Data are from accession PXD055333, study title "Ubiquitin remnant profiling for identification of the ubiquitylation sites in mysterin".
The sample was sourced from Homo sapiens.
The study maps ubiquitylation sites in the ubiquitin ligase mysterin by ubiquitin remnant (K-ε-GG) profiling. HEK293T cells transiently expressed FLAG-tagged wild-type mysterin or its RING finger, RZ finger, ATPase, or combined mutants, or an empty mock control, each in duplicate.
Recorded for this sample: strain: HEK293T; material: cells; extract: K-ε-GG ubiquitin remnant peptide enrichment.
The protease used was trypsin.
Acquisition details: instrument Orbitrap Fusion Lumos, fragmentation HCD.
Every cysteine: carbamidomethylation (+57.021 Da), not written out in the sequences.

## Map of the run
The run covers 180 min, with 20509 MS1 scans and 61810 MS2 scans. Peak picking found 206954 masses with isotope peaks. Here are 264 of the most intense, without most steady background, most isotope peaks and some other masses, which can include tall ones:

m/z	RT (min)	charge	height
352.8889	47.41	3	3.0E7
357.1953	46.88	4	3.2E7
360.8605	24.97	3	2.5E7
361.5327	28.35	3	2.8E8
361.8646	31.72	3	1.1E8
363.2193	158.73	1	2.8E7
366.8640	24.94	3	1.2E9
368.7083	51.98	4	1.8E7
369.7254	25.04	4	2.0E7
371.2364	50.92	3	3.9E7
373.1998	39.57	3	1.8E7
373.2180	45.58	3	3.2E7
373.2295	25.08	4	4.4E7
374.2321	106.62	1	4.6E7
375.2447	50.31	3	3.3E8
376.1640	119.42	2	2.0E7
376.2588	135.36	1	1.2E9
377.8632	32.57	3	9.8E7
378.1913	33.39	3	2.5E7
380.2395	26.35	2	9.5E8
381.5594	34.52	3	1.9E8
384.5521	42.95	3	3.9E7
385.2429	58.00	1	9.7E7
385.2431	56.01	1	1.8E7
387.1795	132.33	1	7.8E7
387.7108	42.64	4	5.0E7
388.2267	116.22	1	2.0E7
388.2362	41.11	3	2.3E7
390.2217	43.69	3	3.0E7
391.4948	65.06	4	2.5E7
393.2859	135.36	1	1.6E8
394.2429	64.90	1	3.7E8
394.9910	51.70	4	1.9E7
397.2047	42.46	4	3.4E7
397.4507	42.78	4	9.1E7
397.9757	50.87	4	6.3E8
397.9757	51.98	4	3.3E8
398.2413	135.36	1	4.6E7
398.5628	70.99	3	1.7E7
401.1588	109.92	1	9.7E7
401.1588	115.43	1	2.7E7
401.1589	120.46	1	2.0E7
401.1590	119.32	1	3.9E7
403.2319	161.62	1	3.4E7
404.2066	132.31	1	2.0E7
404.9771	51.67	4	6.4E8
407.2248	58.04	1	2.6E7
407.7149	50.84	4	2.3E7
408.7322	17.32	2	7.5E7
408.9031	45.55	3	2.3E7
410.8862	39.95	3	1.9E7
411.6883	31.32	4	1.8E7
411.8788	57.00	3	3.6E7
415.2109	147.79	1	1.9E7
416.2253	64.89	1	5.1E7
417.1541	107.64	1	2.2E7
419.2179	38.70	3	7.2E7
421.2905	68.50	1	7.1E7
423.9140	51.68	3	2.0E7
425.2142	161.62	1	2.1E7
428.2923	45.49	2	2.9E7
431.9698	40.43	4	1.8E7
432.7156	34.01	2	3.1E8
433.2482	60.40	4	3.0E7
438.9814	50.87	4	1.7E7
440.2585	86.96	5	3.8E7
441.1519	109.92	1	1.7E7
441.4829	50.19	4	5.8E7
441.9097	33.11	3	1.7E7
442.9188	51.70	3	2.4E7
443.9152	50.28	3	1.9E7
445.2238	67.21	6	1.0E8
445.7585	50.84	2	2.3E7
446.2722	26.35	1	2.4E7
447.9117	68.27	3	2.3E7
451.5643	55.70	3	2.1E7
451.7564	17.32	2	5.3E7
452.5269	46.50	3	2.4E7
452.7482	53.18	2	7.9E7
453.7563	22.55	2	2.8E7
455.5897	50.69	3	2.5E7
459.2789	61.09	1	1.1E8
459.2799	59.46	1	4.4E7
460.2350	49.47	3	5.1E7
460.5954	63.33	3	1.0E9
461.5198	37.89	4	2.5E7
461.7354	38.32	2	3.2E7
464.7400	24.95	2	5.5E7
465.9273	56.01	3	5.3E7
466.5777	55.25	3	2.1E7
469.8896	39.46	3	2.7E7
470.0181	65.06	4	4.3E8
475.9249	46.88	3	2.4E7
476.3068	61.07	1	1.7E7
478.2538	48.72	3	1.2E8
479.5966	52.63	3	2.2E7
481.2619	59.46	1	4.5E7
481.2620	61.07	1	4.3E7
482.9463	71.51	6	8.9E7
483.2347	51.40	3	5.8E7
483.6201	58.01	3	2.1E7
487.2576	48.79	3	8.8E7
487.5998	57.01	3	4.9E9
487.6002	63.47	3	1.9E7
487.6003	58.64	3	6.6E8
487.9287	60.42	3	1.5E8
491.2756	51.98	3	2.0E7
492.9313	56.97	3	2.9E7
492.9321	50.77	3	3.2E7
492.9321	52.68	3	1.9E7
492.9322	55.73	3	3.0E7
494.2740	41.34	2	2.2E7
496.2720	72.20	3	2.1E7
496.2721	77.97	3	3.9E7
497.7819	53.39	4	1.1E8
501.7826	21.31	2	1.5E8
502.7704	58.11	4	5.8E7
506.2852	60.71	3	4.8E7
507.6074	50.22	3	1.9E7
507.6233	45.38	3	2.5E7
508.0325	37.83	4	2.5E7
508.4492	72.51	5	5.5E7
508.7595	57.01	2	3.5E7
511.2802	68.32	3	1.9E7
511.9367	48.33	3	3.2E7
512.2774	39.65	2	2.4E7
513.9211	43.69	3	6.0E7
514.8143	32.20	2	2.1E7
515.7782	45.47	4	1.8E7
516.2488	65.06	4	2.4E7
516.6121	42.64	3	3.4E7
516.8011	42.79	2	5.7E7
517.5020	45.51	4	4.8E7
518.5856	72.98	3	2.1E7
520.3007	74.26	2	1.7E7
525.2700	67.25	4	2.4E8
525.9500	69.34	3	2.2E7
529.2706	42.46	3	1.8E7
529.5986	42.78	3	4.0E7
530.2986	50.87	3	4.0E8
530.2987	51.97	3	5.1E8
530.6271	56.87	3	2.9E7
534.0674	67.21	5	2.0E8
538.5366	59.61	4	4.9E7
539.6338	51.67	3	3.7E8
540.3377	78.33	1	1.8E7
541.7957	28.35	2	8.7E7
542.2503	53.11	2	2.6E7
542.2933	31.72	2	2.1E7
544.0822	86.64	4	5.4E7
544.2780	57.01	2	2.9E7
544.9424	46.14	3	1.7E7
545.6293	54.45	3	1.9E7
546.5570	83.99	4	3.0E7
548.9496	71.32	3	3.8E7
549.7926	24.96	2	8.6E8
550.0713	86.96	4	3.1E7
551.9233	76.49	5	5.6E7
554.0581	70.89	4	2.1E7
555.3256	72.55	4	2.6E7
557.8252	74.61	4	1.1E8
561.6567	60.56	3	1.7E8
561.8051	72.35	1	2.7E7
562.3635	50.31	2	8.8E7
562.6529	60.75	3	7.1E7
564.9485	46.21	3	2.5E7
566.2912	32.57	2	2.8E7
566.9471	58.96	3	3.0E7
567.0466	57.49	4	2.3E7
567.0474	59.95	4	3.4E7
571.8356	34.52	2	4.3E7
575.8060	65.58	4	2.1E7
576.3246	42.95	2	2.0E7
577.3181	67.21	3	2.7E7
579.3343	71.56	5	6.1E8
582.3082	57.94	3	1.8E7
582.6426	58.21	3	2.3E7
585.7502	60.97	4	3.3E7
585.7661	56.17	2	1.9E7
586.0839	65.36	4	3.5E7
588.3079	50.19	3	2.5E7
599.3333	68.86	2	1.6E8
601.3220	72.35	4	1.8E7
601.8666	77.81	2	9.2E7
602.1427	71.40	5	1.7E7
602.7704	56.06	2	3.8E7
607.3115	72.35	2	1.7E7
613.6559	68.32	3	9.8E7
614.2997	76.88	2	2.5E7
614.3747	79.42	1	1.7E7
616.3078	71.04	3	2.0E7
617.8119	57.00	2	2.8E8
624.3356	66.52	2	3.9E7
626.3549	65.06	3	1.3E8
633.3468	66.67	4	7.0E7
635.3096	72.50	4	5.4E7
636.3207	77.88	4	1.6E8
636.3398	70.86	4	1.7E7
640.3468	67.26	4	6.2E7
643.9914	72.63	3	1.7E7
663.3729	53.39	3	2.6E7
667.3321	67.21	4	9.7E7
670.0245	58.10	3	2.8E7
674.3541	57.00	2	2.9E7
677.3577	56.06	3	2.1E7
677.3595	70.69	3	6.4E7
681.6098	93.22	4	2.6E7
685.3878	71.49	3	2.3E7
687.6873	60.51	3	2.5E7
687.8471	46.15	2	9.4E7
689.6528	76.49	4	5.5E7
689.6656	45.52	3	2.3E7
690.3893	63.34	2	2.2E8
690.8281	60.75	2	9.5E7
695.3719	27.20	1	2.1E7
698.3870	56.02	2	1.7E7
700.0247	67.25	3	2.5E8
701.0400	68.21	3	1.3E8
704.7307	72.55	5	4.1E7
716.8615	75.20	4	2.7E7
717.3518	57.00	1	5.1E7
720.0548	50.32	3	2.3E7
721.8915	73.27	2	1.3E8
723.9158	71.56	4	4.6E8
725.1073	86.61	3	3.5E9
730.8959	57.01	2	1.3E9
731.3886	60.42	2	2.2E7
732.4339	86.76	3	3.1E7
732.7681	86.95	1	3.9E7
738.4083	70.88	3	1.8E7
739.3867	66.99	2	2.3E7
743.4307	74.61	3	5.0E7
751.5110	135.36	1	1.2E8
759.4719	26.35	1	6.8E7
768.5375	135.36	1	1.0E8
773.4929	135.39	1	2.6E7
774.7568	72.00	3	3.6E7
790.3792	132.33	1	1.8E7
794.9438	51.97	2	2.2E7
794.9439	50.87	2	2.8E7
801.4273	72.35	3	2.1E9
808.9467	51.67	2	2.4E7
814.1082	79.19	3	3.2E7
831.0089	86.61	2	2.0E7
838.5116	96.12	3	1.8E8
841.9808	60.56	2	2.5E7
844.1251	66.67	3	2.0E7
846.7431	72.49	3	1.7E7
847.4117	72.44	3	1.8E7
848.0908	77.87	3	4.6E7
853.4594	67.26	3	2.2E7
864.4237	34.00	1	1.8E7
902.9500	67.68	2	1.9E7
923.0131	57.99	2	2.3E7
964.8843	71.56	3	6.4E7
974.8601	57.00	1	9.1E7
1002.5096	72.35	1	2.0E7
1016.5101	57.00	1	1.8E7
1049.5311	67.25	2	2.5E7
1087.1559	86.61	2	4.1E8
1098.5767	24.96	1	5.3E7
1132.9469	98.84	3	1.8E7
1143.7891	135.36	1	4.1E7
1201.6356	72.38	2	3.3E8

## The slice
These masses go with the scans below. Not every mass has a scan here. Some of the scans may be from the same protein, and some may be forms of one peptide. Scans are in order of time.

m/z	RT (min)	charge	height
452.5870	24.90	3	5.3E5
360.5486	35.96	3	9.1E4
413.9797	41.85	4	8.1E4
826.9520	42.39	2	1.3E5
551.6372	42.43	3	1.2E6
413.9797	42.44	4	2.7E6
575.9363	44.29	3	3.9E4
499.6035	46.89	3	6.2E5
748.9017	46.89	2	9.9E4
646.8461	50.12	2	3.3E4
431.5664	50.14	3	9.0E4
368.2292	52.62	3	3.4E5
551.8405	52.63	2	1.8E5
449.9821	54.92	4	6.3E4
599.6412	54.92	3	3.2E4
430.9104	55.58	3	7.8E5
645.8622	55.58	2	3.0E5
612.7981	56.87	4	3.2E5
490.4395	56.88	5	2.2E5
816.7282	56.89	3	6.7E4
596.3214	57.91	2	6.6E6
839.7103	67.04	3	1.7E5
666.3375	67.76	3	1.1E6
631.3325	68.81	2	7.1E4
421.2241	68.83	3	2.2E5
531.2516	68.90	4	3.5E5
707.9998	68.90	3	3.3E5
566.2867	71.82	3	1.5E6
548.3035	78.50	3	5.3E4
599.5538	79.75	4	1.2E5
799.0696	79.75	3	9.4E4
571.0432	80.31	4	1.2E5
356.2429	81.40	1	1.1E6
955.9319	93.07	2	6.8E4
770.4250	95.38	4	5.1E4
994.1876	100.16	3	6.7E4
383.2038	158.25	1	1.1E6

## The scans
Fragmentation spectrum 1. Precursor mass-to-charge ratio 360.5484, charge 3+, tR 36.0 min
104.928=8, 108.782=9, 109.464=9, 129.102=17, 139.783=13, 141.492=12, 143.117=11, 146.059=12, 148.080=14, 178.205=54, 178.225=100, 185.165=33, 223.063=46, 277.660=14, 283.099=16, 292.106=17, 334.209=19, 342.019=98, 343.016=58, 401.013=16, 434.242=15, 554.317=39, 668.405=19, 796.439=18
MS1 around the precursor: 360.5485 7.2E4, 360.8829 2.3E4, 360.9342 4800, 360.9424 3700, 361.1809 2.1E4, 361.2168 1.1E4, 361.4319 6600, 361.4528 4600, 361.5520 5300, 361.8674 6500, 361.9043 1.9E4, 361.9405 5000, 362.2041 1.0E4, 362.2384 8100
Shortlist:
#1 LVAELHK(+114.04)R: 80%
Protein: Dimethyladenosine transferase (DIMT1, Q9UNQ2), if the peptide is right
Marked peaks:
a2 185.165
y3(2+) 277.660
y6(2+) 434.242
y3 554.317
y5 796.439

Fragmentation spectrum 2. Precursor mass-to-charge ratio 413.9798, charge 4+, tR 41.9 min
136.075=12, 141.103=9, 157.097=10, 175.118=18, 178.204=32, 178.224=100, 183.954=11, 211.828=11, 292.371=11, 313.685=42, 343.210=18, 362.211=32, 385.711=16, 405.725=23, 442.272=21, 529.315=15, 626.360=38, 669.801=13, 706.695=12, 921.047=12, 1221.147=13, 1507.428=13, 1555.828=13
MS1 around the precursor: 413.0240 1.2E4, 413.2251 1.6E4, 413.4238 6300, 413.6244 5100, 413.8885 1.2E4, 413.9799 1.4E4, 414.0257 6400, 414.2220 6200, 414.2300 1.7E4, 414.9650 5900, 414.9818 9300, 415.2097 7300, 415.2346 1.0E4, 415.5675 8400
Shortlist:
#1 GK(+114.04)SETILSPPPEKR: 90%
Protein: Core histone macro-H2A.2 (MACROH2A2, Q9P0M6)
Marked peaks:
y1 175.118
y5(2+) 313.685
y6(2+) 362.211
y7(2+) 405.725
y4 529.315
y5 626.360

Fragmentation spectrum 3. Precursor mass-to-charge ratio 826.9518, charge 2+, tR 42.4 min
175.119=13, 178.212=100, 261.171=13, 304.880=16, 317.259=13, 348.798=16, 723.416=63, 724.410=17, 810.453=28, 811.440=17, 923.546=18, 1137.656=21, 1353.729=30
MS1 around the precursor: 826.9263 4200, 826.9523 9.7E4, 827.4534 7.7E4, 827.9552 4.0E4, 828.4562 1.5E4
Shortlist:
#1 GK(+114.04)SETILSPPPEKR: 90%
Protein: Core histone macro-H2A.2 (MACROH2A2, Q9P0M6)
Marked peaks:
y1 175.119
y6 723.416
y7 810.453
y8 923.546
y10 1137.656
y12 1353.729

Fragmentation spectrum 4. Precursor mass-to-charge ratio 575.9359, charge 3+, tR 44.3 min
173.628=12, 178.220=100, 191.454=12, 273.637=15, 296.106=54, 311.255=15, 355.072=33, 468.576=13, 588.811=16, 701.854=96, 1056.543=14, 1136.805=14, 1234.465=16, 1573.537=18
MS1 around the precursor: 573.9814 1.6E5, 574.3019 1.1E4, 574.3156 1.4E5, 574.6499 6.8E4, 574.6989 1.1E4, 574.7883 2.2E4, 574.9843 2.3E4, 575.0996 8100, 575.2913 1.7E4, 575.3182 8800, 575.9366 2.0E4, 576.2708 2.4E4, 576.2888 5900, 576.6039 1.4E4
Shortlist:
#1 CYPEIK(+114.04)EKEEMR: 35%
#2 CYPEIKEK(+114.04)EEMR: 20%
The peaks do not settle the modification site.
Protein: ATP-binding cassette sub-family F member 2 (ABCF2, Q9UG63), if the peptide is right
Marked peaks, assuming the first:
a2 296.106
y8(2+) 588.811
y10(2+) 701.854

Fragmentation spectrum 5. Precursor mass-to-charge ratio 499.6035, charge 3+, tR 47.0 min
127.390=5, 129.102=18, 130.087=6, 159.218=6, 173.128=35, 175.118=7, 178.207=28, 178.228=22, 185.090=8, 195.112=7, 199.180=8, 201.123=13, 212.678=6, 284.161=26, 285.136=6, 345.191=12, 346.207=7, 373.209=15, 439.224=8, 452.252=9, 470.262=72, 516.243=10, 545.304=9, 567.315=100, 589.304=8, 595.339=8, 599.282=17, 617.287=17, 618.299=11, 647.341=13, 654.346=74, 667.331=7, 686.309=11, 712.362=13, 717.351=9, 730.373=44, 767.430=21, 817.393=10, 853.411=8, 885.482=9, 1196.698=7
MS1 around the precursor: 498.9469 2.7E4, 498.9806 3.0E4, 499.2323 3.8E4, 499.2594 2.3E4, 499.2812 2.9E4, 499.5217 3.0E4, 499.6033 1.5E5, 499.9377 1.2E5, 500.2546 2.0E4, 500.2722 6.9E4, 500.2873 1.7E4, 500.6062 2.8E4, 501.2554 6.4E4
Compared with scan 3, this peptide measures about 156.10 Da lighter. Shifted by that mass: scan 3's y6 to 567.315 (y5 here), y7 to 654.346 (y6 here), y8 to 767.430 (y7 here).
Shortlist:
#1 GK(+114.04)SETILSPPPEK: 99%
Protein: Core histone macro-H2A.2 (MACROH2A2, Q9P0M6)
Marked peaks:
y1-H2O 129.102
y1-NH3 130.087
int LS-CO 173.128
int SP 185.090
int PP 195.112
int LS 201.123
y5(2+) 284.161
y3 373.209
y4-H2O 452.252
y4 470.262
b4 516.243
y5 567.315
b5-H2O 599.282
b5 617.287
y6 654.346
b12-NH3(2+) 667.331
b6-H2O 712.362
b6 730.373
y7 767.430

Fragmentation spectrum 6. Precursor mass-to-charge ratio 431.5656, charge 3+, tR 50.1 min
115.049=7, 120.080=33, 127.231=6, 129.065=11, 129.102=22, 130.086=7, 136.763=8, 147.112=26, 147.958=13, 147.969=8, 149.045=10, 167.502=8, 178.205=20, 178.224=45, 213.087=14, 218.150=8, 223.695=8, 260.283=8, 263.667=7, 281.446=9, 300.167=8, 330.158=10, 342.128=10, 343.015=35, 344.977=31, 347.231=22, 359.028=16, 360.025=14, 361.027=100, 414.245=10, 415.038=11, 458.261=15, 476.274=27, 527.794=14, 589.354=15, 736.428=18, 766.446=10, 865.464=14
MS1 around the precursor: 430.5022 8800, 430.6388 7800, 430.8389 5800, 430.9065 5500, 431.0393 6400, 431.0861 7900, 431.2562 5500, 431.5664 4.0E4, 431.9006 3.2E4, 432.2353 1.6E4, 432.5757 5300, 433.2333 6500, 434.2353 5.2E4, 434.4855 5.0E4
Shortlist:
#1 AGGK(+114.04)EFLETVK: 99%
Protein: Core histone macro-H2A.2 (MACROH2A2, Q9P0M6)
Marked peaks:
immonium F 120.080
b2 129.065
y1-H2O 129.102
y1-NH3 130.086
y1 147.112
y3 347.231
y4-H2O 458.261
y4 476.274
y5 589.354
y6 736.428
y7 865.464

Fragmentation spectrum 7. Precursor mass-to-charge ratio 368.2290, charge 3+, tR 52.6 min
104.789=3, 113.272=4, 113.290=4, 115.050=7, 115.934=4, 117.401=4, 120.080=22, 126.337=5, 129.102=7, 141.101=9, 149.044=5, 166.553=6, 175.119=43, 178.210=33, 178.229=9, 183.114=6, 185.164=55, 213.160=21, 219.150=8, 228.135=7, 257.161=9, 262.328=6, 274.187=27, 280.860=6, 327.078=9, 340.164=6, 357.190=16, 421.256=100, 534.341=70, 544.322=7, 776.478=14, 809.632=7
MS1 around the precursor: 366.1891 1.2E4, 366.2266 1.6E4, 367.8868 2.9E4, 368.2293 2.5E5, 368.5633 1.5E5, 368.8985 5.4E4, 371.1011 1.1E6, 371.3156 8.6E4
Shortlist:
#1 VLNK(+114.04)IFVR: 99%
Protein: Paraneoplastic antigen-like protein 8A (PNMA8A, Q86V59)
Marked peaks:
immonium F 120.080
y1 175.119
a2 185.164
b2 213.160
int LN 228.135
y2-NH3 257.161
y2 274.187
int NK(+114.04) 357.190
y3 421.256
y4 534.341
y5 776.478

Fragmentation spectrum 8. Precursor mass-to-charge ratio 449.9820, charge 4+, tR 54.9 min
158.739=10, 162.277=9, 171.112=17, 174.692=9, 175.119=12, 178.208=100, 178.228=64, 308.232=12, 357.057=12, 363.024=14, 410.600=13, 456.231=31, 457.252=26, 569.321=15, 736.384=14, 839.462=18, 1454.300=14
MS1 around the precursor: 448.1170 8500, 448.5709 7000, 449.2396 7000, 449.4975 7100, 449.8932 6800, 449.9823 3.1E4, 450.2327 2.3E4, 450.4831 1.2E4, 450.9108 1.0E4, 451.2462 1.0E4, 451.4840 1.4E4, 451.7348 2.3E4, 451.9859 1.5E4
Shortlist:
#1 GIAVMDK(+114.04)EGNVLGHSR: 90%
Protein: Sideroflexin-4 (SFXN4, Q6P4A7)
Marked peaks:
b2 171.112
y1 175.119
y4 456.231
y5 569.321

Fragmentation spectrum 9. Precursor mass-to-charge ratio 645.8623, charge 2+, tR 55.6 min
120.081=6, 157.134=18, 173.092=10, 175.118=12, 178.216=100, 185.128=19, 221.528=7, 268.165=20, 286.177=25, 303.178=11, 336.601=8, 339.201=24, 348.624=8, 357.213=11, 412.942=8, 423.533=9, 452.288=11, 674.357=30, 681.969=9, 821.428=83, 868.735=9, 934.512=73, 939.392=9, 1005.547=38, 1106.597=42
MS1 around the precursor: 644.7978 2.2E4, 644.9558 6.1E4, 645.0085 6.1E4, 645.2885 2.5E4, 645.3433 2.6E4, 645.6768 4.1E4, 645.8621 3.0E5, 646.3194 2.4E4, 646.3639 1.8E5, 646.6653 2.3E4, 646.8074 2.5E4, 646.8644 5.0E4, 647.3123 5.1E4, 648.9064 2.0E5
Shortlist:
#1 ALTALFK(+114.04)EQR: 99%
Protein: Ataxin-10 (ATXN10, Q9UBB4)
Marked peaks:
immonium F 120.081
a2 157.134
int TA 173.092
y1 175.118
b2 185.128
b3-H2O 268.165
b3 286.177
y2 303.178
b4-H2O 339.201
b4 357.213
b5-H2O 452.288
y4 674.357
y5 821.428
y6 934.512
y7 1005.547
y8 1106.597

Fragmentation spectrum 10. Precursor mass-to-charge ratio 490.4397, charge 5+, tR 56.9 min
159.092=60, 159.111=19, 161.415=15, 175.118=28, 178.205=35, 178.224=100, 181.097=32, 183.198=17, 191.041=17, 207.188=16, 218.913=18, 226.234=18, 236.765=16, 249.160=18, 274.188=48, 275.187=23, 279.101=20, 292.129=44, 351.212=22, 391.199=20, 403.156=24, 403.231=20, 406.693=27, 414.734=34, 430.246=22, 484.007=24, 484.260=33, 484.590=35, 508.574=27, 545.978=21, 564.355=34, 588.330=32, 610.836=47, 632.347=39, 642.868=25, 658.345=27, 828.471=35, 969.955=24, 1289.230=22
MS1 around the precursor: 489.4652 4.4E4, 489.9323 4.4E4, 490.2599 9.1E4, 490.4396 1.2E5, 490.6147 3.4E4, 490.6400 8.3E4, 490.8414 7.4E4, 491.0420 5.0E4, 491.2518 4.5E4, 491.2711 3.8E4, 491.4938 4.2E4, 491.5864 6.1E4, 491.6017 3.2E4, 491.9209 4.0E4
Shortlist:
#1 YQVSWSLDHK(+114.04)SAHAGTYEVR: 90%
Protein: Translocon-associated protein subunit delta (SSR4, P51571)
Marked peaks:
immonium W 159.092
y1 175.118
y2 274.188
b2 292.129
b3 391.199
y3 403.231

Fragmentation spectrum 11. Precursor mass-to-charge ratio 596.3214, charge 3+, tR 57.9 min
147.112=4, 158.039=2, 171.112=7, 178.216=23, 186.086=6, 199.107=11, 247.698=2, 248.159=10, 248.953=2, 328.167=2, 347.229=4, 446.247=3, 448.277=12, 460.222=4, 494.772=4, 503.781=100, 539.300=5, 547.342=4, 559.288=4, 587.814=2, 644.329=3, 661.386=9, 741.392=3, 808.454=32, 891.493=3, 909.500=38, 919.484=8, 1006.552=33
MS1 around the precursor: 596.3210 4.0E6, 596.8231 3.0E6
Shortlist: unidentified

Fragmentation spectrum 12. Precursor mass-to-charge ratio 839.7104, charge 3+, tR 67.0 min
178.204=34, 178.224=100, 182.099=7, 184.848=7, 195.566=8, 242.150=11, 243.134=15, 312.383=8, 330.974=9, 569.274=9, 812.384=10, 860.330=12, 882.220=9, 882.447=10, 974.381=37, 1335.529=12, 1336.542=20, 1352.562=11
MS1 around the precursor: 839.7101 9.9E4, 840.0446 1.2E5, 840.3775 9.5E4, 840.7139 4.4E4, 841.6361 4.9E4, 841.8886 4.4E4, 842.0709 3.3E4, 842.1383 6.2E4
Shortlist:
#1 MQNHGYENPTYK(+114.04)YLEQM(+15.99)QI: 60%
Protein: Amyloid beta precursor like protein 2 (APLP2, Q06481), if the peptide is right
Marked peaks:
y2-H2O 242.150
y2-NH3 243.134
int YK(+114.04)Y 569.274
b7 860.330
b8 974.381
b11 1335.529

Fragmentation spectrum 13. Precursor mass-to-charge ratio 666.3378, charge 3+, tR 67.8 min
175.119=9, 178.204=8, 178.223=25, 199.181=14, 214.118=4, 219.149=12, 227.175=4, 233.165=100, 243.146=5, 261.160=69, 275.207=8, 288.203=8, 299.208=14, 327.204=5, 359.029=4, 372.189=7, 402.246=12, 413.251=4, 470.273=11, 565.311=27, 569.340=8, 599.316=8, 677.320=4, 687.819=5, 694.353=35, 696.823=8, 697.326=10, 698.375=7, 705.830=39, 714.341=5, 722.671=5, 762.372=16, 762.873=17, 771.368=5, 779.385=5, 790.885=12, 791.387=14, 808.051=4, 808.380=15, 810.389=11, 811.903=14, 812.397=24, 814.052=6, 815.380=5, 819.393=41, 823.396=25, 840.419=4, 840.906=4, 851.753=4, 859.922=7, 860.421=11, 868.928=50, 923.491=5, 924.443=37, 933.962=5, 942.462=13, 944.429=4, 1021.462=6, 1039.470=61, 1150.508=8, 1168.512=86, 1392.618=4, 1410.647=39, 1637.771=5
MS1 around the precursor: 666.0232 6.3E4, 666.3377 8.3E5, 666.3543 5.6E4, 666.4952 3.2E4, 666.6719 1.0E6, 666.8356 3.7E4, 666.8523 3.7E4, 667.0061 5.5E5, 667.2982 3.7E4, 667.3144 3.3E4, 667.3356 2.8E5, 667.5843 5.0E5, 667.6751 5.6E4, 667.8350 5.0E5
Shortlist:
#1 IFVGGIK(+114.04)EDTEEYNLR: 99%
Protein: Heterogeneous nuclear ribonucleoprotein A3 (HNRNPA3, P51991)
Marked peaks:
y1 175.119
int VGG 214.118
a2 233.165
b2 261.160
y2 288.203
int VGGI 327.204
int K(+114.04)E 372.189
y3 402.246
int GIK(+114.04) 413.251
int GGIK(+114.04) 470.273
y4 565.311
b6-H2O 569.340
y5-NH3 677.320
y5 694.353
y10-H2O(2+) 696.823
y10-H2O(2+) M+1 697.326
y10(2+) 705.830
y11(2+) 762.372
y11(2+) M+1 762.873
y12(2+) 790.885
y12(2+) M+1 791.387
y13-H2O(2+) 810.389
y13(2+) 819.393
y6 823.396
y14-H2O(2+) 859.922
y14-NH3(2+) 860.421
y14(2+) 868.928
y7 924.443
y15(2+) 942.462
y8-H2O 1021.462
y8 1039.470
y9-H2O 1150.508
y9 1168.512
y10 1410.647
y13 1637.771

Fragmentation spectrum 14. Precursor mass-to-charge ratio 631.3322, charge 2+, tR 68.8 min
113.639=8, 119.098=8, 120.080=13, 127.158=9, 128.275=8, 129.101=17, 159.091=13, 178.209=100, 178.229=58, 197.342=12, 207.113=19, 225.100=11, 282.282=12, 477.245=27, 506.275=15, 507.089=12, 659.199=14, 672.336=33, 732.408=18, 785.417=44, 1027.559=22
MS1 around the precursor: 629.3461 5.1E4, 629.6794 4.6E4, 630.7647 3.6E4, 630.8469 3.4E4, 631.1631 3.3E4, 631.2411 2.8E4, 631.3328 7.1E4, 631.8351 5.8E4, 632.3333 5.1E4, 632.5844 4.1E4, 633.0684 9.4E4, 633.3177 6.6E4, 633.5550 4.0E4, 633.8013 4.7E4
Shortlist:
#1 SFK(+114.04)LSGFSFK: 90%
Protein: Myristoylated alanine-rich C-kinase substrate (MARCKS, P29966)
Marked peaks:
immonium F 120.080
y1-H2O 129.101
a2 207.113
b3 477.245
y6 672.336
y7 785.417
y8 1027.559

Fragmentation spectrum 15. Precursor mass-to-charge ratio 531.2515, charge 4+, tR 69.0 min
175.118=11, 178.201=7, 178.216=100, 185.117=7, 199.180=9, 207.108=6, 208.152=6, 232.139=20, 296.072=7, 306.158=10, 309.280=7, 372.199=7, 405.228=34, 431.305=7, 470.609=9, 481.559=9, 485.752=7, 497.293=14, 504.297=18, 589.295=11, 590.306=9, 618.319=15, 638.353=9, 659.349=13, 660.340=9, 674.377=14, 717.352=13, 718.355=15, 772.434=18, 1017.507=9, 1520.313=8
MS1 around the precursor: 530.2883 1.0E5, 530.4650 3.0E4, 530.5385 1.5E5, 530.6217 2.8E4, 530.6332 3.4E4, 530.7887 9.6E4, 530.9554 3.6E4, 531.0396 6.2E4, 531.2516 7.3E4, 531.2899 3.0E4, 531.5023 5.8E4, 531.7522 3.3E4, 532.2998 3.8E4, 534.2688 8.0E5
Shortlist:
#1 EHFEK(+114.04)WGTLTDCVVMR: 90%
Protein: Heterogeneous nuclear ribonucleoprotein A3 (HNRNPA3, P51991)
Marked peaks:
y1 175.118
y2 306.158
y3 405.228
y4 504.297

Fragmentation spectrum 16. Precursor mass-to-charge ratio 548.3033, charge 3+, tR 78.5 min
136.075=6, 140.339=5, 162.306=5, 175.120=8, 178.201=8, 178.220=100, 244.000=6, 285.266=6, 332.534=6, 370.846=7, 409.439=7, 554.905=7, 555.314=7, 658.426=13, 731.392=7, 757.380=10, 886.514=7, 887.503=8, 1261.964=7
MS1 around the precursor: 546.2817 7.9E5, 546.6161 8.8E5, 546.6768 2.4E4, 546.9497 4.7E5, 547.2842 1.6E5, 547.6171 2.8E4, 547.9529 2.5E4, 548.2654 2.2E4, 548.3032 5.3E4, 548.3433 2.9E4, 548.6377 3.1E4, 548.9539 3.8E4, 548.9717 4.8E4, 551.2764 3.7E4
Shortlist:
#1 TK(+114.04)NALDPMSVLLAR: 60%
Protein: Lysosomal Pro-X carboxypeptidase (PRCP, P42785), if the peptide is right
Marked peaks:
y1 175.120
y6 658.426
b6 757.380
y8 886.514

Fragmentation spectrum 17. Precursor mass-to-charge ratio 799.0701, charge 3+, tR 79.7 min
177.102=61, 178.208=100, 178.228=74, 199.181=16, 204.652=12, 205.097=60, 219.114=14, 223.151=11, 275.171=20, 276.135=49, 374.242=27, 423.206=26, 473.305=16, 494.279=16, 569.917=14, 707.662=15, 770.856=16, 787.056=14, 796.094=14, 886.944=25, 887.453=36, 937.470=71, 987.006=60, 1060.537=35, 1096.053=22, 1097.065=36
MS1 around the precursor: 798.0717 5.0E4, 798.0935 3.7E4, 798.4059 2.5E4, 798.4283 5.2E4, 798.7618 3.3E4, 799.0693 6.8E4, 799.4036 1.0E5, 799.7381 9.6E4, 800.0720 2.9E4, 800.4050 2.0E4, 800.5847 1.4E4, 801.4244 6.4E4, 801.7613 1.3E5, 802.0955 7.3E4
Shortlist:
#1 GFAFVTFDDHDTVDK(+114.04)IVVQK: 90%
Protein: Heterogeneous nuclear ribonucleoprotein A3 (HNRNPA3, P51991)
Marked peaks:
a2 177.102
b2 205.097
int FA 219.114
y2 275.171
b3 276.135
y3 374.242
b4 423.206
y4 473.305
y14(2+) 886.944
y15(2+) 937.470
y16(2+) 987.006
y17(2+) 1060.537
y18(2+) 1096.053

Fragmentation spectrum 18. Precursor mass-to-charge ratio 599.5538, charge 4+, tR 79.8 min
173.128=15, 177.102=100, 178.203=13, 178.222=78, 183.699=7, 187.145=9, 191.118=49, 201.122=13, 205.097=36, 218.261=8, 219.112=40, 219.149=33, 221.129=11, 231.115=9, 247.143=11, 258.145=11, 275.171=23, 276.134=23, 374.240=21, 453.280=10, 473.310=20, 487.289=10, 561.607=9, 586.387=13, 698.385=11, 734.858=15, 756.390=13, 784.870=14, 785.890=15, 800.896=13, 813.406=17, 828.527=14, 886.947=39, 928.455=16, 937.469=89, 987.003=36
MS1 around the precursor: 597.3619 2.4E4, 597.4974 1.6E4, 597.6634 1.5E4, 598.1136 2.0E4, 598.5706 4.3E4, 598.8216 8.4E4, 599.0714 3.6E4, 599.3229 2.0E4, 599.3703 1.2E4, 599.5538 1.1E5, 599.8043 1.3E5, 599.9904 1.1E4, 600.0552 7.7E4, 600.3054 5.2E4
Same neutral mass as scan 17, in a different charge state and at about the same time. Recurring here: scan 17's b2, b3, y2, y3, y4, y14(2+), y15(2+) and y16(2+).
Shortlist:
#1 GFAFVTFDDHDTVDK(+114.04)IVVQK: 99%
Protein: Heterogeneous nuclear ribonucleoprotein A3 (HNRNPA3, P51991)
Marked peaks:
int VT-CO 173.128
a2 177.102
int FA-CO 191.118
int VT 201.122
b2 205.097
int FA 219.112
int FV-CO 219.149
int FV 247.143
y2-NH3 258.145
y2 275.171
b3 276.134
y3 374.240
y4 473.310
y5 586.387
y11(2+) 698.385
y13(2+) 813.406
y6 828.527
y14(2+) 886.947
y15-H2O(2+) 928.455
y15(2+) 937.469
y16(2+) 987.003

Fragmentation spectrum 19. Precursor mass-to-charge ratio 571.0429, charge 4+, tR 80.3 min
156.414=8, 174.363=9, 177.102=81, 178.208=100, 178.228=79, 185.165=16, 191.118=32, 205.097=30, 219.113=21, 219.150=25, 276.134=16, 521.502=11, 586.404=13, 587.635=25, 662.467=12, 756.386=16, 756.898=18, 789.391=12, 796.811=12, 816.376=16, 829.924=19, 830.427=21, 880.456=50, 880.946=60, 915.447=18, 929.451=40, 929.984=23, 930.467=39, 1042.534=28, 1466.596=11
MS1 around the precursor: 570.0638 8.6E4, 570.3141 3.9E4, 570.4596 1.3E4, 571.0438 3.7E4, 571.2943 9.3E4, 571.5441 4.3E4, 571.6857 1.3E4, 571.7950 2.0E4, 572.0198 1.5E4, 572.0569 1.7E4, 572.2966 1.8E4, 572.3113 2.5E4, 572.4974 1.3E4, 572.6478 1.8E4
Relative to scan 18, the neutral mass is about 114.04 Da lighter. Shared peaks include that scan's b2 and b3. Moved by the same mass, divided by the ion's charge: that scan's y13(2+) to 756.386, y14(2+) to 829.924, y15(2+) to 880.456, y16(2+) to 929.984.
Shortlist:
#1 GFAFVTFDDHDTVDKIVVQK: 70%
#2 GFAFVTFDDHDSVDKIVIQK: 20%
More than one peptide fits the precursor and some of the fragments.
Protein: Heterogeneous nuclear ribonucleoprotein A3 (HNRNPA3, P51991), if the peptide is right
Marked peaks, assuming the first:
a2 177.102
b2 205.097
b3 276.134
y5 586.404
y13(2+) 756.386
y14(2+) 829.924
y14(2+) M+1 830.427
y15(2+) 880.456
y16(2+) 929.984

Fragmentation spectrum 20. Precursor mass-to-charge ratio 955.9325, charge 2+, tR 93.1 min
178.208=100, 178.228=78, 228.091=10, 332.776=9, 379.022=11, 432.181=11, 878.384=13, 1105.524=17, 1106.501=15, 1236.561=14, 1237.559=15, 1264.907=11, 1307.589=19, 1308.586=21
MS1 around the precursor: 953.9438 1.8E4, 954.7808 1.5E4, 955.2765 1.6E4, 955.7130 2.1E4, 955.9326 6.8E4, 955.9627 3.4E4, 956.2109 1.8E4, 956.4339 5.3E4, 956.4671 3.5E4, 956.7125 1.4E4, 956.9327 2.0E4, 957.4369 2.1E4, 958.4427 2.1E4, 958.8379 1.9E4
Shortlist:
#1 (+42.01)-SK(+114.04)TMAMNLLEDWCR: 90%
Protein: Paraneoplastic antigen-like protein 8A (PNMA8A, Q86V59)
Marked peaks:
y6 878.384
y8 1105.524
y9 1236.561
y9 M+1 1237.559
y10 1307.589
y10 M+1 1308.586

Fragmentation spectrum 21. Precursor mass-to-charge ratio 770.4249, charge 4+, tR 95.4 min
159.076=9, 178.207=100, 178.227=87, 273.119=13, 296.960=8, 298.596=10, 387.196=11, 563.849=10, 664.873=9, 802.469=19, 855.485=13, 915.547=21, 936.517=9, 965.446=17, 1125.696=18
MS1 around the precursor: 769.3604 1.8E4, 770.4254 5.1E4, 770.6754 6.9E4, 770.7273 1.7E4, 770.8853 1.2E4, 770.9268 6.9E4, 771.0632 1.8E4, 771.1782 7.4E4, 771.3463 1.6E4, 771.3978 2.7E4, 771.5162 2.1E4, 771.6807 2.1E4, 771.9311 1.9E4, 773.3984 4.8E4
Shortlist:
#1 SAGGLMFNTGIGQHILK(+114.04)NPLIINSIIDK: 60%
Protein: Dimethyladenosine transferase (DIMT1, Q9UNQ2), if the peptide is right
Marked peaks:
b2 159.076
b4 273.119
y7 802.469
y8 915.547
y10 1125.696

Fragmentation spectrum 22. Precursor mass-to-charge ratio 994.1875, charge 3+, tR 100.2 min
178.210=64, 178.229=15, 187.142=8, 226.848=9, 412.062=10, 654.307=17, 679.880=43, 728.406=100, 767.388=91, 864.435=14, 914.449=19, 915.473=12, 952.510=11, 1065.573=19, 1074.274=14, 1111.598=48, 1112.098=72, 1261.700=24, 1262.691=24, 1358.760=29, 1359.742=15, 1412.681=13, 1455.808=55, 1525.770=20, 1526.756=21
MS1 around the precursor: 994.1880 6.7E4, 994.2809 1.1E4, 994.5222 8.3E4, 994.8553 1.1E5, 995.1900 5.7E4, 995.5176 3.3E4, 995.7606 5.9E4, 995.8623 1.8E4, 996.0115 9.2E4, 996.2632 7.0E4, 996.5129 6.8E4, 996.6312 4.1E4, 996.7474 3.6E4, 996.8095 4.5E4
Shortlist:
#1 TLSFYFPPCGK(+114.04)IPPPVIMVQNVSFK: 90%
Protein: ATP-binding cassette sub-family F member 2 (ABCF2, Q9UG63)
Marked peaks:
a2 187.142
int PPCGK(+114.04) 654.307
y12(2+) 679.880
y13(2+) 728.406
int PPCGK(+114.04)I 767.388
y8 952.510
y9 1065.573
y19(2+) 1111.598
y19(2+) M+1 1112.098
y11 1261.700
y12 1358.760
b11 1412.681
y13 1455.808
b12 1525.770

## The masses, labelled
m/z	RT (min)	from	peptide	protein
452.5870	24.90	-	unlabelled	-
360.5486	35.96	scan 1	LVAELHK(+114.04)R (uncertain)	DIMT1, if the peptide is right
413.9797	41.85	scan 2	GK(+114.04)SETILSPPPEKR	MACROH2A2
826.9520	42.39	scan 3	GK(+114.04)SETILSPPPEKR	MACROH2A2
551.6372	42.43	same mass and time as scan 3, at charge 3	GK(+114.04)SETILSPPPEKR	MACROH2A2
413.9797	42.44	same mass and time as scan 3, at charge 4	GK(+114.04)SETILSPPPEKR	MACROH2A2
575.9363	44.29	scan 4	CYPEIK(+114.04)EKEEMR (only a guess)	ABCF2, if the peptide is right
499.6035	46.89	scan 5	GK(+114.04)SETILSPPPEK	MACROH2A2
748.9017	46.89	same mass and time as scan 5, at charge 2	GK(+114.04)SETILSPPPEK	MACROH2A2
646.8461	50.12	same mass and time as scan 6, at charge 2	AGGK(+114.04)EFLETVK	MACROH2A2
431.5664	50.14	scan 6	AGGK(+114.04)EFLETVK	MACROH2A2
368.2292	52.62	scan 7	VLNK(+114.04)IFVR	PNMA8A
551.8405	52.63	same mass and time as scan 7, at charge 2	VLNK(+114.04)IFVR	PNMA8A
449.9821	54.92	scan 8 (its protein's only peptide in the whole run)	GIAVMDK(+114.04)EGNVLGHSR	SFXN4 (rests on one peptide)
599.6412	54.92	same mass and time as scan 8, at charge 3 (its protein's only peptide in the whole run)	GIAVMDK(+114.04)EGNVLGHSR	SFXN4 (rests on one peptide)
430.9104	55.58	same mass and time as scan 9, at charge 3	ALTALFK(+114.04)EQR	ATXN10
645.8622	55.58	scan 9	ALTALFK(+114.04)EQR	ATXN10
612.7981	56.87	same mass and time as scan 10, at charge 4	YQVSWSLDHK(+114.04)SAHAGTYEVR	SSR4
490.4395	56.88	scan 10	YQVSWSLDHK(+114.04)SAHAGTYEVR	SSR4
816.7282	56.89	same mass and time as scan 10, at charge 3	YQVSWSLDHK(+114.04)SAHAGTYEVR	SSR4
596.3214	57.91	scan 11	unlabelled	-
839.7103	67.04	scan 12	MQNHGYENPTYK(+114.04)YLEQM(+15.99)QI (uncertain)	APLP2, if the peptide is right
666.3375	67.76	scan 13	IFVGGIK(+114.04)EDTEEYNLR	HNRNPA3
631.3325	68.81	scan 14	SFK(+114.04)LSGFSFK	MARCKS
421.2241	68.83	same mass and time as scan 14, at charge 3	SFK(+114.04)LSGFSFK	MARCKS
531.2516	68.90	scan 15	EHFEK(+114.04)WGTLTDCVVMR	HNRNPA3
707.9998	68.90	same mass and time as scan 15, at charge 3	EHFEK(+114.04)WGTLTDCVVMR	HNRNPA3
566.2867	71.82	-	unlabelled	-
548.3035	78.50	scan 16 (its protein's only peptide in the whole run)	TK(+114.04)NALDPMSVLLAR (uncertain)	PRCP, if the peptide is right (rests on one peptide)
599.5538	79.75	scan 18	GFAFVTFDDHDTVDK(+114.04)IVVQK	HNRNPA3
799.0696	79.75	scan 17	GFAFVTFDDHDTVDK(+114.04)IVVQK	HNRNPA3
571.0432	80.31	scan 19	GFAFVTFDDHDTVDKIVVQK (uncertain)	HNRNPA3, if the peptide is right
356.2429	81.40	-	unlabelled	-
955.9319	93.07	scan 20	(+42.01)-SK(+114.04)TMAMNLLEDWCR	PNMA8A
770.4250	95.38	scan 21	SAGGLMFNTGIGQHILK(+114.04)NPLIINSIIDK (uncertain)	DIMT1, if the peptide is right
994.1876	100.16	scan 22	TLSFYFPPCGK(+114.04)IPPPVIMVQNVSFK	ABCF2
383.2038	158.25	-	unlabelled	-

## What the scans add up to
- Scans 2, 3, 5 and 6: 3 peptides of Core histone macro-H2A.2 (MACROH2A2, Q9P0M6). These scans cover residues 122-135 and 236-246 of its 372 residues.
- Scans 7 and 20: 2 peptides of Paraneoplastic antigen-like protein 8A (PNMA8A, Q86V59). These scans cover residues 2-15 and 55-62 of its 439 residues.
- Scans 13, 15, 17 and 18: 3 peptides of Heterogeneous nuclear ribonucleoprotein A3 (HNRNPA3, P51991). These scans cover residues 53-68, 128-143 and 168-187 of its 378 residues. Scan 19 may belong here too.